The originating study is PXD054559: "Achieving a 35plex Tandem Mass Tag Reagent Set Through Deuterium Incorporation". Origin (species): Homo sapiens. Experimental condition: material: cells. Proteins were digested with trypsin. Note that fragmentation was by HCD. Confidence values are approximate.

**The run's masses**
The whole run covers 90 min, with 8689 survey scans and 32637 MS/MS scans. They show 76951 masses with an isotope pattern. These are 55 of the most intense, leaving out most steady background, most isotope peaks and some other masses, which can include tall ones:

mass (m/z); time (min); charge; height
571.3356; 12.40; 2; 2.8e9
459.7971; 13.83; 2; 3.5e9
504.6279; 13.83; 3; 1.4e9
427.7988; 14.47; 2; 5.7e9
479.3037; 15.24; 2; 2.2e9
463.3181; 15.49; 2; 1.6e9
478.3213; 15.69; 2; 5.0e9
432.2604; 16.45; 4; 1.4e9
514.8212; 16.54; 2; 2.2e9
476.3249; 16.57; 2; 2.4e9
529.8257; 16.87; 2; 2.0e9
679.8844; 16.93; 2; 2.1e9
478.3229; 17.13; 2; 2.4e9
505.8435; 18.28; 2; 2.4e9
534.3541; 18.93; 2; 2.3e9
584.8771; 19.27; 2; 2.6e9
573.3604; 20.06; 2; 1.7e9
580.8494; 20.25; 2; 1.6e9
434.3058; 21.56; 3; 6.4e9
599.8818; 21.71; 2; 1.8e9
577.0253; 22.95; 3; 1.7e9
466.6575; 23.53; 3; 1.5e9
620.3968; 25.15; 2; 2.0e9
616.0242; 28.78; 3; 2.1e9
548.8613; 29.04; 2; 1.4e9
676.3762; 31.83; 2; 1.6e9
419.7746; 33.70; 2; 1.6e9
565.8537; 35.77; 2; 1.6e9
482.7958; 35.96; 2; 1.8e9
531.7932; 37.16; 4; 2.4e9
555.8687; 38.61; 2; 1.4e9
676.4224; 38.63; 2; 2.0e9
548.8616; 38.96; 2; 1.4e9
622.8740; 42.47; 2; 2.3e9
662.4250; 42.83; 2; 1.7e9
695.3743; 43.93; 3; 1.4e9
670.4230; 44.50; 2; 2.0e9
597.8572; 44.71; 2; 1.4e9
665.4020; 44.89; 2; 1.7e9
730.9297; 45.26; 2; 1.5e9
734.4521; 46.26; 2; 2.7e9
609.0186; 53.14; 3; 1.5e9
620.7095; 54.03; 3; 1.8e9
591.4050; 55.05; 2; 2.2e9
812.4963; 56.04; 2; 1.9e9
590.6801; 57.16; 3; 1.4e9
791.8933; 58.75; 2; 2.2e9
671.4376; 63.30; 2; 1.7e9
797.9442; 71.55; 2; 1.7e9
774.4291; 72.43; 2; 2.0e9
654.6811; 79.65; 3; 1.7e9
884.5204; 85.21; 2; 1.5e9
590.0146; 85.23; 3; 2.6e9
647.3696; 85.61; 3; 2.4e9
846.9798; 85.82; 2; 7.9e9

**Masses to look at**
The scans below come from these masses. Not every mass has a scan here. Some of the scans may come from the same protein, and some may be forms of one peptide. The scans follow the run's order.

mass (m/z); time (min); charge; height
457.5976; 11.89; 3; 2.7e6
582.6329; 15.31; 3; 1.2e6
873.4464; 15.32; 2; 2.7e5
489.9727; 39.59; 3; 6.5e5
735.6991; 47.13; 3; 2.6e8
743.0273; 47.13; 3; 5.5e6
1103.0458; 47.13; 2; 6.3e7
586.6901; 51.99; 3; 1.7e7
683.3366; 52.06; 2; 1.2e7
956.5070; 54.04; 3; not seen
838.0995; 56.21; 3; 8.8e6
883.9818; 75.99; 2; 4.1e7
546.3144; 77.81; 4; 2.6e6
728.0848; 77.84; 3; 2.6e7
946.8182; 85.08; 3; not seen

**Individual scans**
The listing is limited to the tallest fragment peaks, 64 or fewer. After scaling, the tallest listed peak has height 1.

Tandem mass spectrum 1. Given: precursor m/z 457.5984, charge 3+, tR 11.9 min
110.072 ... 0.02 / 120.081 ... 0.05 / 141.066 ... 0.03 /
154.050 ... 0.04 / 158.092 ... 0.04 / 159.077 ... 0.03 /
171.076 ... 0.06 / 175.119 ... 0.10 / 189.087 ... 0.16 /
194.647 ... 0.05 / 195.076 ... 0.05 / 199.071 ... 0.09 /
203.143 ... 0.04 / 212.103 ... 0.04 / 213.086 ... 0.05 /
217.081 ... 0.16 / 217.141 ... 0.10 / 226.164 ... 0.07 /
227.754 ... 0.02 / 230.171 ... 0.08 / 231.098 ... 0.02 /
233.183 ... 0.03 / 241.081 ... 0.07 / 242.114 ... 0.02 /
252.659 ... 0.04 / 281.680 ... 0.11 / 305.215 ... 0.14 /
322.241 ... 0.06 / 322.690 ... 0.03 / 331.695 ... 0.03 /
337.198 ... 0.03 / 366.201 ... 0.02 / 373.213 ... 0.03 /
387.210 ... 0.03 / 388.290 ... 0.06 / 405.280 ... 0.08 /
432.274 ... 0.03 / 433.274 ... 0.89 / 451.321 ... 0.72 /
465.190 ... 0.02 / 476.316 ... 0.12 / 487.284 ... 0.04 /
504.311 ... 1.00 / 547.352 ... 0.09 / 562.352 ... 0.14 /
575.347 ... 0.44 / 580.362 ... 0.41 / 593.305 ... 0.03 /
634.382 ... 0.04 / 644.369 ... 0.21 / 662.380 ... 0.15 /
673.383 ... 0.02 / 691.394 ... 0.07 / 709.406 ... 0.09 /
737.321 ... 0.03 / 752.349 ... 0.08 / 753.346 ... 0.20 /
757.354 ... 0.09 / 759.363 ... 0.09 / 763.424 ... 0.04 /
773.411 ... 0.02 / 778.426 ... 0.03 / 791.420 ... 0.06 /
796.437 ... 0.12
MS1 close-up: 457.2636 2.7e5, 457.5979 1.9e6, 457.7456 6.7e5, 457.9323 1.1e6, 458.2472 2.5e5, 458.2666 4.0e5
What each peak is:
141.066: internal AS-H2O
159.077: internal AS
189.087: internal SE-CO
199.071: internal SE-H2O
217.081: internal SE
226.164: y1^2
281.680: y2-H2O^2
305.215: cleaved tag
405.280: a1
433.274: b1
451.321: y1
476.316: a2
487.284: b2-NH3
504.311: b2
547.352: a3
562.352: y2-H2O
575.347: b3
580.362: y2
634.382: a4
644.369: b4-H2O
662.380: b4
691.394: y3-H2O
709.406: y3
763.424: a5
773.411: b5-H2O
778.426: y4-H2O
791.420: b5
796.437: y4
Candidate: (tmtpro)-QAASEEK(tmtpro) - 99%
From: NF-kappa-B essential modulator (IKBKG, Q9Y6K9)

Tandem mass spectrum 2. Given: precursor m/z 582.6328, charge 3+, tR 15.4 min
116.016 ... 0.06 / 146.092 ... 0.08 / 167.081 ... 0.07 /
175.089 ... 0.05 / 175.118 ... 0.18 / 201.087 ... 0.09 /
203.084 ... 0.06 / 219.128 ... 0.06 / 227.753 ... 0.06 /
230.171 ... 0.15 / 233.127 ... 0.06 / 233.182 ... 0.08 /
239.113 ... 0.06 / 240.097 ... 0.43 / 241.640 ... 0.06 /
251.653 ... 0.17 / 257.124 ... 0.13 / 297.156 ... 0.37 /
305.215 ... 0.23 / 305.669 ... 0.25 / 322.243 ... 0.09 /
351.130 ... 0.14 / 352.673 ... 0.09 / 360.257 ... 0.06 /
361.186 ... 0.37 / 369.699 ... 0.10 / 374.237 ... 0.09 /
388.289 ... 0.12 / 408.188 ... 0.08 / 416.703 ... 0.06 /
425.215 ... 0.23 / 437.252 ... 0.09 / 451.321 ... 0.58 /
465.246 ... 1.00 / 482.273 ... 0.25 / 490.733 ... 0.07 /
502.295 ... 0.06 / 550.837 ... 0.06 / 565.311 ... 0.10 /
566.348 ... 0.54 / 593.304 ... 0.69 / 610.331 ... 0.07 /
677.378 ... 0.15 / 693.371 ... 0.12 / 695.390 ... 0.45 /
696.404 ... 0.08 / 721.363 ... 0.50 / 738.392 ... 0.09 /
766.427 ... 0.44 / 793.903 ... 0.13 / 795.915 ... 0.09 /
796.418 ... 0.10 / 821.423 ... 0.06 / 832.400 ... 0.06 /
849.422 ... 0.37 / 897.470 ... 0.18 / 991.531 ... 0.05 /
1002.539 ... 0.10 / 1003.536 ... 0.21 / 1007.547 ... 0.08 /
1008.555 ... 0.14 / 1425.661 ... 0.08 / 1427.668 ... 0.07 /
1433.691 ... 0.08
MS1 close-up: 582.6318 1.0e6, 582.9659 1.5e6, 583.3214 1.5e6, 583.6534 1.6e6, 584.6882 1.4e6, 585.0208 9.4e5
What each peak is:
175.089: internal MA-CO
201.087: internal AE
203.084: internal MA
257.124: internal QQ
305.215: cleaved tag
437.252: a1
451.321: y1
465.246: b1
565.311: a2
566.348: y2
593.304: b2
677.378: y3-H2O
693.371: a3
695.390: y3
721.363: b3
766.427: y4
821.423: a4
832.400: b4-NH3
849.422: b4
897.470: y5
Candidate: (tmtpro)-C(cam)QQQMAEDK(tmtpro) - 99%
From: NF-kappa-B essential modulator (IKBKG, Q9Y6K9)

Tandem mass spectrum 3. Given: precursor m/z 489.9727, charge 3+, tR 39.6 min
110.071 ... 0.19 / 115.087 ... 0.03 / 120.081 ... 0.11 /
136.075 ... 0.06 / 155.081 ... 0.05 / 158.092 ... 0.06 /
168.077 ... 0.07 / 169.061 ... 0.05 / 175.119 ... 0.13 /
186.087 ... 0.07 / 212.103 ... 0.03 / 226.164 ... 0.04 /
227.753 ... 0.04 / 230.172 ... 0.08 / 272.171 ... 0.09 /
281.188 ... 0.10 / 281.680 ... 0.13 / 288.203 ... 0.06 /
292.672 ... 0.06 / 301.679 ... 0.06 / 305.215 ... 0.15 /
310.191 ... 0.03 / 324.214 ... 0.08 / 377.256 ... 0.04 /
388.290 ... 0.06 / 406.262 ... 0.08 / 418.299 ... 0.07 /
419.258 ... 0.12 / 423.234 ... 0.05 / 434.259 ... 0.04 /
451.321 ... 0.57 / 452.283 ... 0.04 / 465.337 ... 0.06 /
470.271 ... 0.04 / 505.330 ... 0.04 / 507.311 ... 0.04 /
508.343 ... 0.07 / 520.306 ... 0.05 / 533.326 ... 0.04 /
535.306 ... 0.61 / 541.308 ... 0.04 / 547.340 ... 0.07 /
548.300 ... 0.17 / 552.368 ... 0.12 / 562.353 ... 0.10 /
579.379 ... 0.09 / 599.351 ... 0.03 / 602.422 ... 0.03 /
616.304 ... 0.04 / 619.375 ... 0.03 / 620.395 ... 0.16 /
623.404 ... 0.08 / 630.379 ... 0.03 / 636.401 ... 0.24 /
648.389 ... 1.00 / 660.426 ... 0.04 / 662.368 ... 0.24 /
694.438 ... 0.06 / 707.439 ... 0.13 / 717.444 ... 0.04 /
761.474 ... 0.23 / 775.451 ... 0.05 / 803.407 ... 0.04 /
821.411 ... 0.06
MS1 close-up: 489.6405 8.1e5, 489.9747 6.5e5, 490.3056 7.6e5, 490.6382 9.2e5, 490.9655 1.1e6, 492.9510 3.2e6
What each peak is:
158.092: internal GQ-CO
186.087: internal GQ
226.164: y1^2
281.680: y2-NH3^2
305.215: cleaved tag
310.191: y3-NH3^2
406.262: b1
451.321: y1
507.311: a2
535.306: b2
562.353: y2-NH3
579.379: y2
619.375: y3-NH3
620.395: a3
630.379: b3-H2O
636.401: y3
648.389: b3
707.439: y4
761.474: b4
Candidate: (tmtpro)-TELLAGQK(tmtpro) - 99%
From: Protein YIPF1 (YIPF1, Q9Y548)

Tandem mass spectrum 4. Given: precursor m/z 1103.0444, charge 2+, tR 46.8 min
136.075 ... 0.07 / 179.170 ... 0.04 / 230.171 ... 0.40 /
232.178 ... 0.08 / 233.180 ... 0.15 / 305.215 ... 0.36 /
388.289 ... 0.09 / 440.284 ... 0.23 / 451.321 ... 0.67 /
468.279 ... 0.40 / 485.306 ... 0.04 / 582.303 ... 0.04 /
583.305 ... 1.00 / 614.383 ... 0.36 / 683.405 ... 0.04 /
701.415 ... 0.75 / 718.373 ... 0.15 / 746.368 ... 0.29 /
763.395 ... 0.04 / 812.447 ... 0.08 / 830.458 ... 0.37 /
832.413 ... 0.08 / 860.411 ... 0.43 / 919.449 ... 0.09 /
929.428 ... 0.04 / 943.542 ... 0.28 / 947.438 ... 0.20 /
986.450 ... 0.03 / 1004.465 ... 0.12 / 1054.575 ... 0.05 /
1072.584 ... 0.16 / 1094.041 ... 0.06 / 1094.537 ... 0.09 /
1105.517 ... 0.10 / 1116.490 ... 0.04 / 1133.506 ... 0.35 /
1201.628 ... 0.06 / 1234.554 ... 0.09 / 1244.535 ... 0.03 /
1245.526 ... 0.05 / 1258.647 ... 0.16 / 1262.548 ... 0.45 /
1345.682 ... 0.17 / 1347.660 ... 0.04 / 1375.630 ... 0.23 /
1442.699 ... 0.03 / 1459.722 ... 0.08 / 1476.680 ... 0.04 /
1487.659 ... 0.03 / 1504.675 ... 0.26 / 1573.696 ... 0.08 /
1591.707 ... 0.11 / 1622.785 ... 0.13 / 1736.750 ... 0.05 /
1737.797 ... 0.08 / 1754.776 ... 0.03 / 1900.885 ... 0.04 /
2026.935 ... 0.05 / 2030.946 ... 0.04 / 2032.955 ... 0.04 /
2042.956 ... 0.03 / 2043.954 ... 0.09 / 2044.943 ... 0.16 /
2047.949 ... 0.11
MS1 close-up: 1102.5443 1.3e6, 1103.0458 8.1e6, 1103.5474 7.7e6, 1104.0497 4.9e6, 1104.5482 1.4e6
What each peak is:
136.075: immonium Y
305.215: cleaved tag
440.284: a1
451.321: y1
468.279: b1
583.305: b2
614.383: y2
683.405: y3-H2O
701.415: y3
718.373: a3
746.368: b3
812.447: y4-H2O
830.458: y4
832.413: a4
860.411: b4
919.449: a5
929.428: b5-H2O
943.542: y5
947.438: b5
986.450: b6-H2O
1004.465: b6
1054.575: y6-H2O
1072.584: y6
1094.041: parent-H2O^2
1094.537: parent-NH3^2
1105.517: a7
1116.490: b7-NH3
1133.506: b7
1201.628: y7
1234.554: a8
1244.535: b8-H2O
1245.526: b8-NH3
1258.647: y8
1262.548: b8
1345.682: y9
1375.630: b9
1442.699: y10-NH3
1459.722: y10
1476.680: a10
1487.659: b10-NH3
1504.675: b10
1573.696: b11-H2O
1591.707: b11
1622.785: y11
1736.750: b12-H2O
1754.776: b12
Candidate: (tmtpro)-YDYNSGEELESYK(tmtpro) - 99%
From: Serine-threonine kinase receptor-associated protein (STRAP, Q9Y3F4)

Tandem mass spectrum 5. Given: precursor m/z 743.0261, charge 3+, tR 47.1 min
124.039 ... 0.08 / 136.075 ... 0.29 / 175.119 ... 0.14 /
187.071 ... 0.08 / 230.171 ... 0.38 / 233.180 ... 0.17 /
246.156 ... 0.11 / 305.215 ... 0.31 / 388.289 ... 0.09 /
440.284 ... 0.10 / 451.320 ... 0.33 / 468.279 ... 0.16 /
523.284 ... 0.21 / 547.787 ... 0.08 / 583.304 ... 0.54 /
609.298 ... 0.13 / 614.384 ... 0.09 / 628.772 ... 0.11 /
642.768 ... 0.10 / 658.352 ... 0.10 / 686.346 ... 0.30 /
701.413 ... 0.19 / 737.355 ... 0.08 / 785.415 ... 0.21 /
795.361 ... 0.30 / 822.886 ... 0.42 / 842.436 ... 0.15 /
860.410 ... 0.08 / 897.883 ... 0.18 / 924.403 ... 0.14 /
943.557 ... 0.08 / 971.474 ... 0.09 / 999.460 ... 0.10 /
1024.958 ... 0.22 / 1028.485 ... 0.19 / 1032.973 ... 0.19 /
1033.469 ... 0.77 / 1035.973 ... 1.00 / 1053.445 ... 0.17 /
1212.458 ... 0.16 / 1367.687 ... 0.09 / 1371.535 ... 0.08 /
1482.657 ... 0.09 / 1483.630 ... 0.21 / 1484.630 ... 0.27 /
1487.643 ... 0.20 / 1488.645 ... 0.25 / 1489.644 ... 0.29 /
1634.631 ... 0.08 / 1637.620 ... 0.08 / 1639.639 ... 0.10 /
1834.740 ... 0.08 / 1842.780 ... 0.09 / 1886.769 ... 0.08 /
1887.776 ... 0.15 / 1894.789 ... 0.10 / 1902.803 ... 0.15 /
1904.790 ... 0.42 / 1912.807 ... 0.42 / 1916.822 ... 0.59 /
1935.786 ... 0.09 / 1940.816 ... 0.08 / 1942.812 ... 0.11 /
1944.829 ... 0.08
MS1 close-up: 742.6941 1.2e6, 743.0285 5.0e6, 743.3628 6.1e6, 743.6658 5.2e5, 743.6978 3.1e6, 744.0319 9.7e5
Against scan 4, this peptide measures about 21.98 Da heavier. The peaks in common include that scan's b1, b2, b4, y1, y2 and y3.
What each peak is:
136.075: immonium Y
305.215: cleaved tag
440.284: a1
451.320: y1
468.279: b1
547.787: y6^2
583.304: b2
614.384: y2
701.413: y3
737.355: parent-NH3^3
822.886: y11^2
860.410: b4
Candidate: (tmtpro)-YDYNSGEELESYK(tmtpro), carrying a sodium ion in place of a proton (+21.982 Da) at an undetermined site - 90%
From: Serine-threonine kinase receptor-associated protein (STRAP, Q9Y3F4)

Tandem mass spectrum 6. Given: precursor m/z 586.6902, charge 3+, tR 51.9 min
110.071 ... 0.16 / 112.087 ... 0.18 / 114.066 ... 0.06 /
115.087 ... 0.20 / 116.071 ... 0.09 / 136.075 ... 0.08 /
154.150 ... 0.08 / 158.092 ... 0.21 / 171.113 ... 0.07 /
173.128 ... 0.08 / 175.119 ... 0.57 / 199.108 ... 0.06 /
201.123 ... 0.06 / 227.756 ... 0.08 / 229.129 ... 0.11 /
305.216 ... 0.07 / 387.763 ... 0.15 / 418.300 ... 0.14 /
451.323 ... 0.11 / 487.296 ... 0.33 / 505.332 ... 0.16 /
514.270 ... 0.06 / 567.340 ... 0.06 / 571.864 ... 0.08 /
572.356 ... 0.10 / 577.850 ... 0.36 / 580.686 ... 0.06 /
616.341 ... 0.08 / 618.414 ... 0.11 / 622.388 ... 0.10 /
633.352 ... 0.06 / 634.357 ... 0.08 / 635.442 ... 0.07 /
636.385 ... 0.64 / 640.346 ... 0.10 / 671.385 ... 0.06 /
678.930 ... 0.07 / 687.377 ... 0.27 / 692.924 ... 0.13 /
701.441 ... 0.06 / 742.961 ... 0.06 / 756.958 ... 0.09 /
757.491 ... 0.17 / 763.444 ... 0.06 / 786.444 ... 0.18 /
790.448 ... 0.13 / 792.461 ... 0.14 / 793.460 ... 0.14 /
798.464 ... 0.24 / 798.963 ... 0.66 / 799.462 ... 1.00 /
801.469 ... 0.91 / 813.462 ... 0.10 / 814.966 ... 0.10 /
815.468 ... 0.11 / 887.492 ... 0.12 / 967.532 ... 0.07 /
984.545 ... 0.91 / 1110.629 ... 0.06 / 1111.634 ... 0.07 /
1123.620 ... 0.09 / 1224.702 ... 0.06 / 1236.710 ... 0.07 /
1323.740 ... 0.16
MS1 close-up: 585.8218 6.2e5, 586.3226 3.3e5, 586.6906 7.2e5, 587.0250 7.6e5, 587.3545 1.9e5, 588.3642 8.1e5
What each peak is:
112.087: immonium R-NH3
158.092: y1-NH3
171.113: internal VA
173.128: internal SL-CO
175.119: y1
199.108: internal PT
201.123: internal SL
229.129: y2-NH3
305.216: cleaved tag
387.763: b4^2
418.300: b1
487.296: y4
505.332: b2
571.864: b8^2
580.686: parent-H2O^3
616.341: y5
618.414: b3
636.385: b9^2
687.377: y6
692.924: b10^2
756.958: b11^2
757.491: b4-NH3
786.444: y7
887.492: y8
967.532: y9-NH3
984.545: y9
1123.620: y10-NH3
1236.710: y11-NH3
1323.740: y12-NH3
Candidate: (tmtpro)-LSLRPTVAELQAR - 99%
From: Phosphatase and actin regulator 2 (PHACTR2, O75167)

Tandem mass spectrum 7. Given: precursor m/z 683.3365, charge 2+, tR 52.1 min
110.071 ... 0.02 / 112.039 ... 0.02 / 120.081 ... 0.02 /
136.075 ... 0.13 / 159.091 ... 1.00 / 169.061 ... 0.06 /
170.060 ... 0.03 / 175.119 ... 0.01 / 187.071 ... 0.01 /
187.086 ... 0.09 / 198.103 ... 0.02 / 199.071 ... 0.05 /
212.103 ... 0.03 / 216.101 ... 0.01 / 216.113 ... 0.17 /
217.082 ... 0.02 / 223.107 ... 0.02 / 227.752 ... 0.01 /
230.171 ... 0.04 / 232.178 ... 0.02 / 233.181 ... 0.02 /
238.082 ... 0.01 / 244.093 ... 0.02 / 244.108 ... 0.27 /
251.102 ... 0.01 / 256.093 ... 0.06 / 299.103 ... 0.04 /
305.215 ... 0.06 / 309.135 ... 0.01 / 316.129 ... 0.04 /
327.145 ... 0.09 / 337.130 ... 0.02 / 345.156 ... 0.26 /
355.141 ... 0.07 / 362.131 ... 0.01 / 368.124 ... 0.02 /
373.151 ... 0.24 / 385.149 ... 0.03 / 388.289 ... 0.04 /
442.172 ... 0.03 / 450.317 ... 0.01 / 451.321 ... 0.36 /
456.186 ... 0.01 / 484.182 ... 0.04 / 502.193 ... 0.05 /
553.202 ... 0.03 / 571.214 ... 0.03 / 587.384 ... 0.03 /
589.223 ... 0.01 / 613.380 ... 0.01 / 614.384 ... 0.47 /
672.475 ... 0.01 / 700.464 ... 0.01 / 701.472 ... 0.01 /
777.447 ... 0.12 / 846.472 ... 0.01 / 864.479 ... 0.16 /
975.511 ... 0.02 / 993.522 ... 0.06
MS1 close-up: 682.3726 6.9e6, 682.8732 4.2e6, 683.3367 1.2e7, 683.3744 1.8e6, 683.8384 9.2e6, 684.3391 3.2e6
What each peak is:
136.075: immonium Y
159.091: immonium W
169.061: b2-H2O
187.071: b2
199.071: internal ES-H2O
216.113: internal GW-CO
217.082: internal ES
223.107: internal SY-CO
244.108: internal GW
251.102: internal SY
305.215: cleaved tag
316.129: internal WE
345.156: a3
355.141: b3-H2O
373.151: b3
451.321: y1
484.182: b4-H2O
502.193: b4
571.214: b5-H2O
589.223: b5
614.384: y2
777.447: y3
846.472: y4-H2O
864.479: y4
975.511: y5-H2O
993.522: y5
Candidate: (ac)-SGWESYYK(tmtpro) - 99%
From: X-ray repair cross-complementing protein 6 (XRCC6, P12956)

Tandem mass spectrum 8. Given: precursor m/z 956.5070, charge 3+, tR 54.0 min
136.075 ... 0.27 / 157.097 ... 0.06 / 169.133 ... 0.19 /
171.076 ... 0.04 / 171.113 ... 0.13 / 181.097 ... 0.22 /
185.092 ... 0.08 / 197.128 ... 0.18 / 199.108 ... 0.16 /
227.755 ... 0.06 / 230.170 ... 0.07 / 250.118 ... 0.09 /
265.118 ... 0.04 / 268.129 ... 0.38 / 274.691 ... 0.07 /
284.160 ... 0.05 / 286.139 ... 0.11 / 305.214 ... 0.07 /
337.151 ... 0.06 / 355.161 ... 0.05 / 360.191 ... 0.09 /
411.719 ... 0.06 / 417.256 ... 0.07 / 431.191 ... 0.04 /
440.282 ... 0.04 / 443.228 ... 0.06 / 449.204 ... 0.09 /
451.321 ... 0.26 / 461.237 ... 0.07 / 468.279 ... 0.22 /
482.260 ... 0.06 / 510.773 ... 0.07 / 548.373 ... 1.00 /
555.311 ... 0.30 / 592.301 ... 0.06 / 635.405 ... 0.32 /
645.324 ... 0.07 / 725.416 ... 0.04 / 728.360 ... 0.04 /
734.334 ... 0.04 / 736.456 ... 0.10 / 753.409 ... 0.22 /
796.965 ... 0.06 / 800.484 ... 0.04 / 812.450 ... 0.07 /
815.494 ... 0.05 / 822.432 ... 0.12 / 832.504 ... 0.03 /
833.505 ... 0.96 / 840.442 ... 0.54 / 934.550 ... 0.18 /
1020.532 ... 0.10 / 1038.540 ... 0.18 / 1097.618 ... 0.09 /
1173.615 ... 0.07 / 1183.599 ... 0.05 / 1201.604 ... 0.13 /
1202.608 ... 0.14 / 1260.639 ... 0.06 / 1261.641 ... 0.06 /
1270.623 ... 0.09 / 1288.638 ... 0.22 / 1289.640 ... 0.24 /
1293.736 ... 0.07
What each peak is: no ion series assigned
Candidate: unknown

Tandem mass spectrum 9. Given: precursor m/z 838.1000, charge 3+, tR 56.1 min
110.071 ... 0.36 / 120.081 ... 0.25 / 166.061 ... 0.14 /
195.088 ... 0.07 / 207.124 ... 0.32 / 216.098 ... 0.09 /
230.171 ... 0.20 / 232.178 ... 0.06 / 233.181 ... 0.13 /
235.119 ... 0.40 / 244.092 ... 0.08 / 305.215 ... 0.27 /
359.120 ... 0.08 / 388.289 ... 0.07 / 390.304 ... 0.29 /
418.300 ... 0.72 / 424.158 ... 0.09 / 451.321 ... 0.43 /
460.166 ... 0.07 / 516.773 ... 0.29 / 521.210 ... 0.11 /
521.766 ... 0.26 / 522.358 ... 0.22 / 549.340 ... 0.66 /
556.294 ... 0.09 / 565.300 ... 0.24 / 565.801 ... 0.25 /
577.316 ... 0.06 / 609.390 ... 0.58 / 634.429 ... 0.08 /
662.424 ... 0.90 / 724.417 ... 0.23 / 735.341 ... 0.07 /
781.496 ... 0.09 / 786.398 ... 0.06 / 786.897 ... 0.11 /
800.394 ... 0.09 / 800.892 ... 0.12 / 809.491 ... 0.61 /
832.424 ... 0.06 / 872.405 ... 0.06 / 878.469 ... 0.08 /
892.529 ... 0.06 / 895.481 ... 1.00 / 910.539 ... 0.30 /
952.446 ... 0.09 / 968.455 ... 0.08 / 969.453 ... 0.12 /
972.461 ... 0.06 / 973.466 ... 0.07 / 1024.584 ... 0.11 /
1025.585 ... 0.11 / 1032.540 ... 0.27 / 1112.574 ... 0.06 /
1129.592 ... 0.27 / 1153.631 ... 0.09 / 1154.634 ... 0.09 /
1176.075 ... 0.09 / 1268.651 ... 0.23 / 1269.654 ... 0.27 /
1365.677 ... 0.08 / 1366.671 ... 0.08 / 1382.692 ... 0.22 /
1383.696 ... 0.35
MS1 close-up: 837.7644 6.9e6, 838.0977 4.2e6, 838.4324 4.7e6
What each peak is:
110.071: immonium H
120.081: immonium F
195.088: internal HG
207.124: internal PH-CO
216.098: internal TN
235.119: internal PH
244.092: internal NE
305.215: cleaved tag
359.120: internal NED
390.304: a1
418.300: b1
424.158: internal HGND
451.321: y1
460.166: internal TNED
516.773: y7^2
521.210: internal PHGND
522.358: y2
549.340: b2
556.294: y8-H2O^2
565.300: y8^2
565.801: y8^2 M+1
609.390: y3
634.429: a3
662.424: b3
724.417: y4
781.496: a4
800.394: b11-NH3^2
800.892: b11-NH3^2 M+1
809.491: b4
892.529: b5-H2O
895.481: y6
910.539: b5
973.466: y15-NH3^2
1024.584: b6
1025.585: b6 M+1
1032.540: y7
1112.574: y8-NH3
1129.592: y8
1153.631: b7
1154.634: b7 M+1
1268.651: b8
1269.654: b8 M+1
1365.677: b9-NH3
1366.671: b9-NH3 M+1
1382.692: b9
1383.696: b9 M+1
Candidate: (tmtpro)-IMLFTNEDNPHGNDSAK(tmtpro) as its M+1 isotope - 90%
From: X-ray repair cross-complementing protein 6 (XRCC6, P12956)

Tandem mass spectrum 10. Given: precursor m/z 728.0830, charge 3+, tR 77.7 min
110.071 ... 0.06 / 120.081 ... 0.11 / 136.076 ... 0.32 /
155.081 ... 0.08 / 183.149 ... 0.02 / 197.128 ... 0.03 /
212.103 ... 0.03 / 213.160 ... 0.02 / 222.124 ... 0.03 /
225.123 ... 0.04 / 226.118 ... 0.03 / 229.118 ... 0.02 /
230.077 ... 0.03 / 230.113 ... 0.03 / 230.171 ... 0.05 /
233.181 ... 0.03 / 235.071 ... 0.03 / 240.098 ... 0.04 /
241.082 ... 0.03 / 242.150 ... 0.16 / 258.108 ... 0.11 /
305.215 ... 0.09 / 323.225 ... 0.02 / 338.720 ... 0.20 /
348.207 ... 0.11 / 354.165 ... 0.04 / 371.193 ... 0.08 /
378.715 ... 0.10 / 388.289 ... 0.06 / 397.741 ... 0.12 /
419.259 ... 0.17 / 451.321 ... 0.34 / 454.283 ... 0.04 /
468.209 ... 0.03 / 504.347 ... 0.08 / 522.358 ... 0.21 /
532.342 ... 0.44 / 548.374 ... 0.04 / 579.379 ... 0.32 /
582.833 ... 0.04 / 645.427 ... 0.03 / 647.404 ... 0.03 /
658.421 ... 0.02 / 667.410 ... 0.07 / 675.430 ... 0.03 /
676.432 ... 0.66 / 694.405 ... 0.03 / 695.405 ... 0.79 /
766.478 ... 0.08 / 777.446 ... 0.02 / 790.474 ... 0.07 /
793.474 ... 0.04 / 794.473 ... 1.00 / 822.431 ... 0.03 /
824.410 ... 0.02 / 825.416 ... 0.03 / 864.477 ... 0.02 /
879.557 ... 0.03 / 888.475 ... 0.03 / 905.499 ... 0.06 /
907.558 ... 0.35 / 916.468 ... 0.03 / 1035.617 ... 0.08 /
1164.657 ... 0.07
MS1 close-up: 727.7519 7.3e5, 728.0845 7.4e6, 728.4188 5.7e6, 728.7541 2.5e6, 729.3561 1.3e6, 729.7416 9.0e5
What each peak is:
136.076: immonium Y
155.081: internal PG
212.103: internal NP
213.160: internal VL
226.118: internal PGA
229.118: internal LD
230.077: internal DN
230.113: internal QE-CO
240.098: internal QE-H2O
242.150: internal LQ
258.108: internal QE
305.215: cleaved tag
338.720: y4^2
371.193: internal LQE
419.259: b1
451.321: y1
504.347: a2
522.358: y2
532.342: b2
579.379: y3
658.421: y4-H2O
667.410: a3
676.432: y4
695.405: b3
766.478: a4
777.446: b4-NH3
790.474: y5
794.473: b4
879.557: a5
888.475: y6-NH3
905.499: y6
907.558: b5
1035.617: b6
1164.657: b7
Candidate: (tmtpro)-NIYVLQELDNPGAK(tmtpro) - 99%
From: X-ray repair cross-complementing protein 6 (XRCC6, P12956)

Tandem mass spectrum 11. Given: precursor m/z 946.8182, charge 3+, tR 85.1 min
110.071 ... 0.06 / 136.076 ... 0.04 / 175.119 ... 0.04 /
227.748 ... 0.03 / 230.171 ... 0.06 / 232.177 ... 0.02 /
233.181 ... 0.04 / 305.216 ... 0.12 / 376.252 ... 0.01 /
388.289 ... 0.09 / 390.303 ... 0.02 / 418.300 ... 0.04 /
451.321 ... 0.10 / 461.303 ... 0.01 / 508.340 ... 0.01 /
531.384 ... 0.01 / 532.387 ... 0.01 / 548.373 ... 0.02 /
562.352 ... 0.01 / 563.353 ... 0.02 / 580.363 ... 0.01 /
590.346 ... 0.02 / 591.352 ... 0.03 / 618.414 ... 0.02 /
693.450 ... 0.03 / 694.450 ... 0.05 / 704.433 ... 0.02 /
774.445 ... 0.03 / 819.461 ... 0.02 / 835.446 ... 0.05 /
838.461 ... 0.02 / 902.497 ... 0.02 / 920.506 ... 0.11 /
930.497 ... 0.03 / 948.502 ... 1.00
What each peak is: no ion series assigned
Candidate: unassigned

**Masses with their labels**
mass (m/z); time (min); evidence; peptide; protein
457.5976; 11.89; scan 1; (tmtpro)-QAASEEK(tmtpro); IKBKG
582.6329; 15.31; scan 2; (tmtpro)-C(cam)QQQMAEDK(tmtpro); IKBKG
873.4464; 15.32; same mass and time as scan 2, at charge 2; (tmtpro)-C(cam)QQQMAEDK(tmtpro); IKBKG
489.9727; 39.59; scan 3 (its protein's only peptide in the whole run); (tmtpro)-TELLAGQK(tmtpro); YIPF1 (rests on one peptide)
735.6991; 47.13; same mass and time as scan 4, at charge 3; (tmtpro)-YDYNSGEELESYK(tmtpro); STRAP
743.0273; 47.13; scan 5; (tmtpro)-YDYNSGEELESYK(tmtpro), carrying a sodium ion in place of a proton (+21.982 Da) at an undetermined site; STRAP
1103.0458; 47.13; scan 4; (tmtpro)-YDYNSGEELESYK(tmtpro); STRAP
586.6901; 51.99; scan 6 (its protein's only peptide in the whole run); (tmtpro)-LSLRPTVAELQAR; PHACTR2 (rests on one peptide)
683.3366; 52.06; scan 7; (ac)-SGWESYYK(tmtpro); XRCC6
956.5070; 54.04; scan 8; unassigned; -
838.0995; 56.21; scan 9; (tmtpro)-IMLFTNEDNPHGNDSAK(tmtpro) as its M+1 isotope; XRCC6
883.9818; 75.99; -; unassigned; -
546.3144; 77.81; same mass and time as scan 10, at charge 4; (tmtpro)-NIYVLQELDNPGAK(tmtpro); XRCC6
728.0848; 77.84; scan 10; (tmtpro)-NIYVLQELDNPGAK(tmtpro); XRCC6
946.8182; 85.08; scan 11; unassigned; -

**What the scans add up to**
- Scans 1 and 2: 2 peptides of NF-kappa-B essential modulator (IKBKG, Q9Y6K9). These scans cover residues 131-139 and 218-224 of its 419 residues.
- Scans 7, 9 and 10: 3 peptides of X-ray repair cross-complementing protein 6 (XRCC6, P12956). These scans cover residues 2-9, 101-114 and 166-182 of its 609 residues.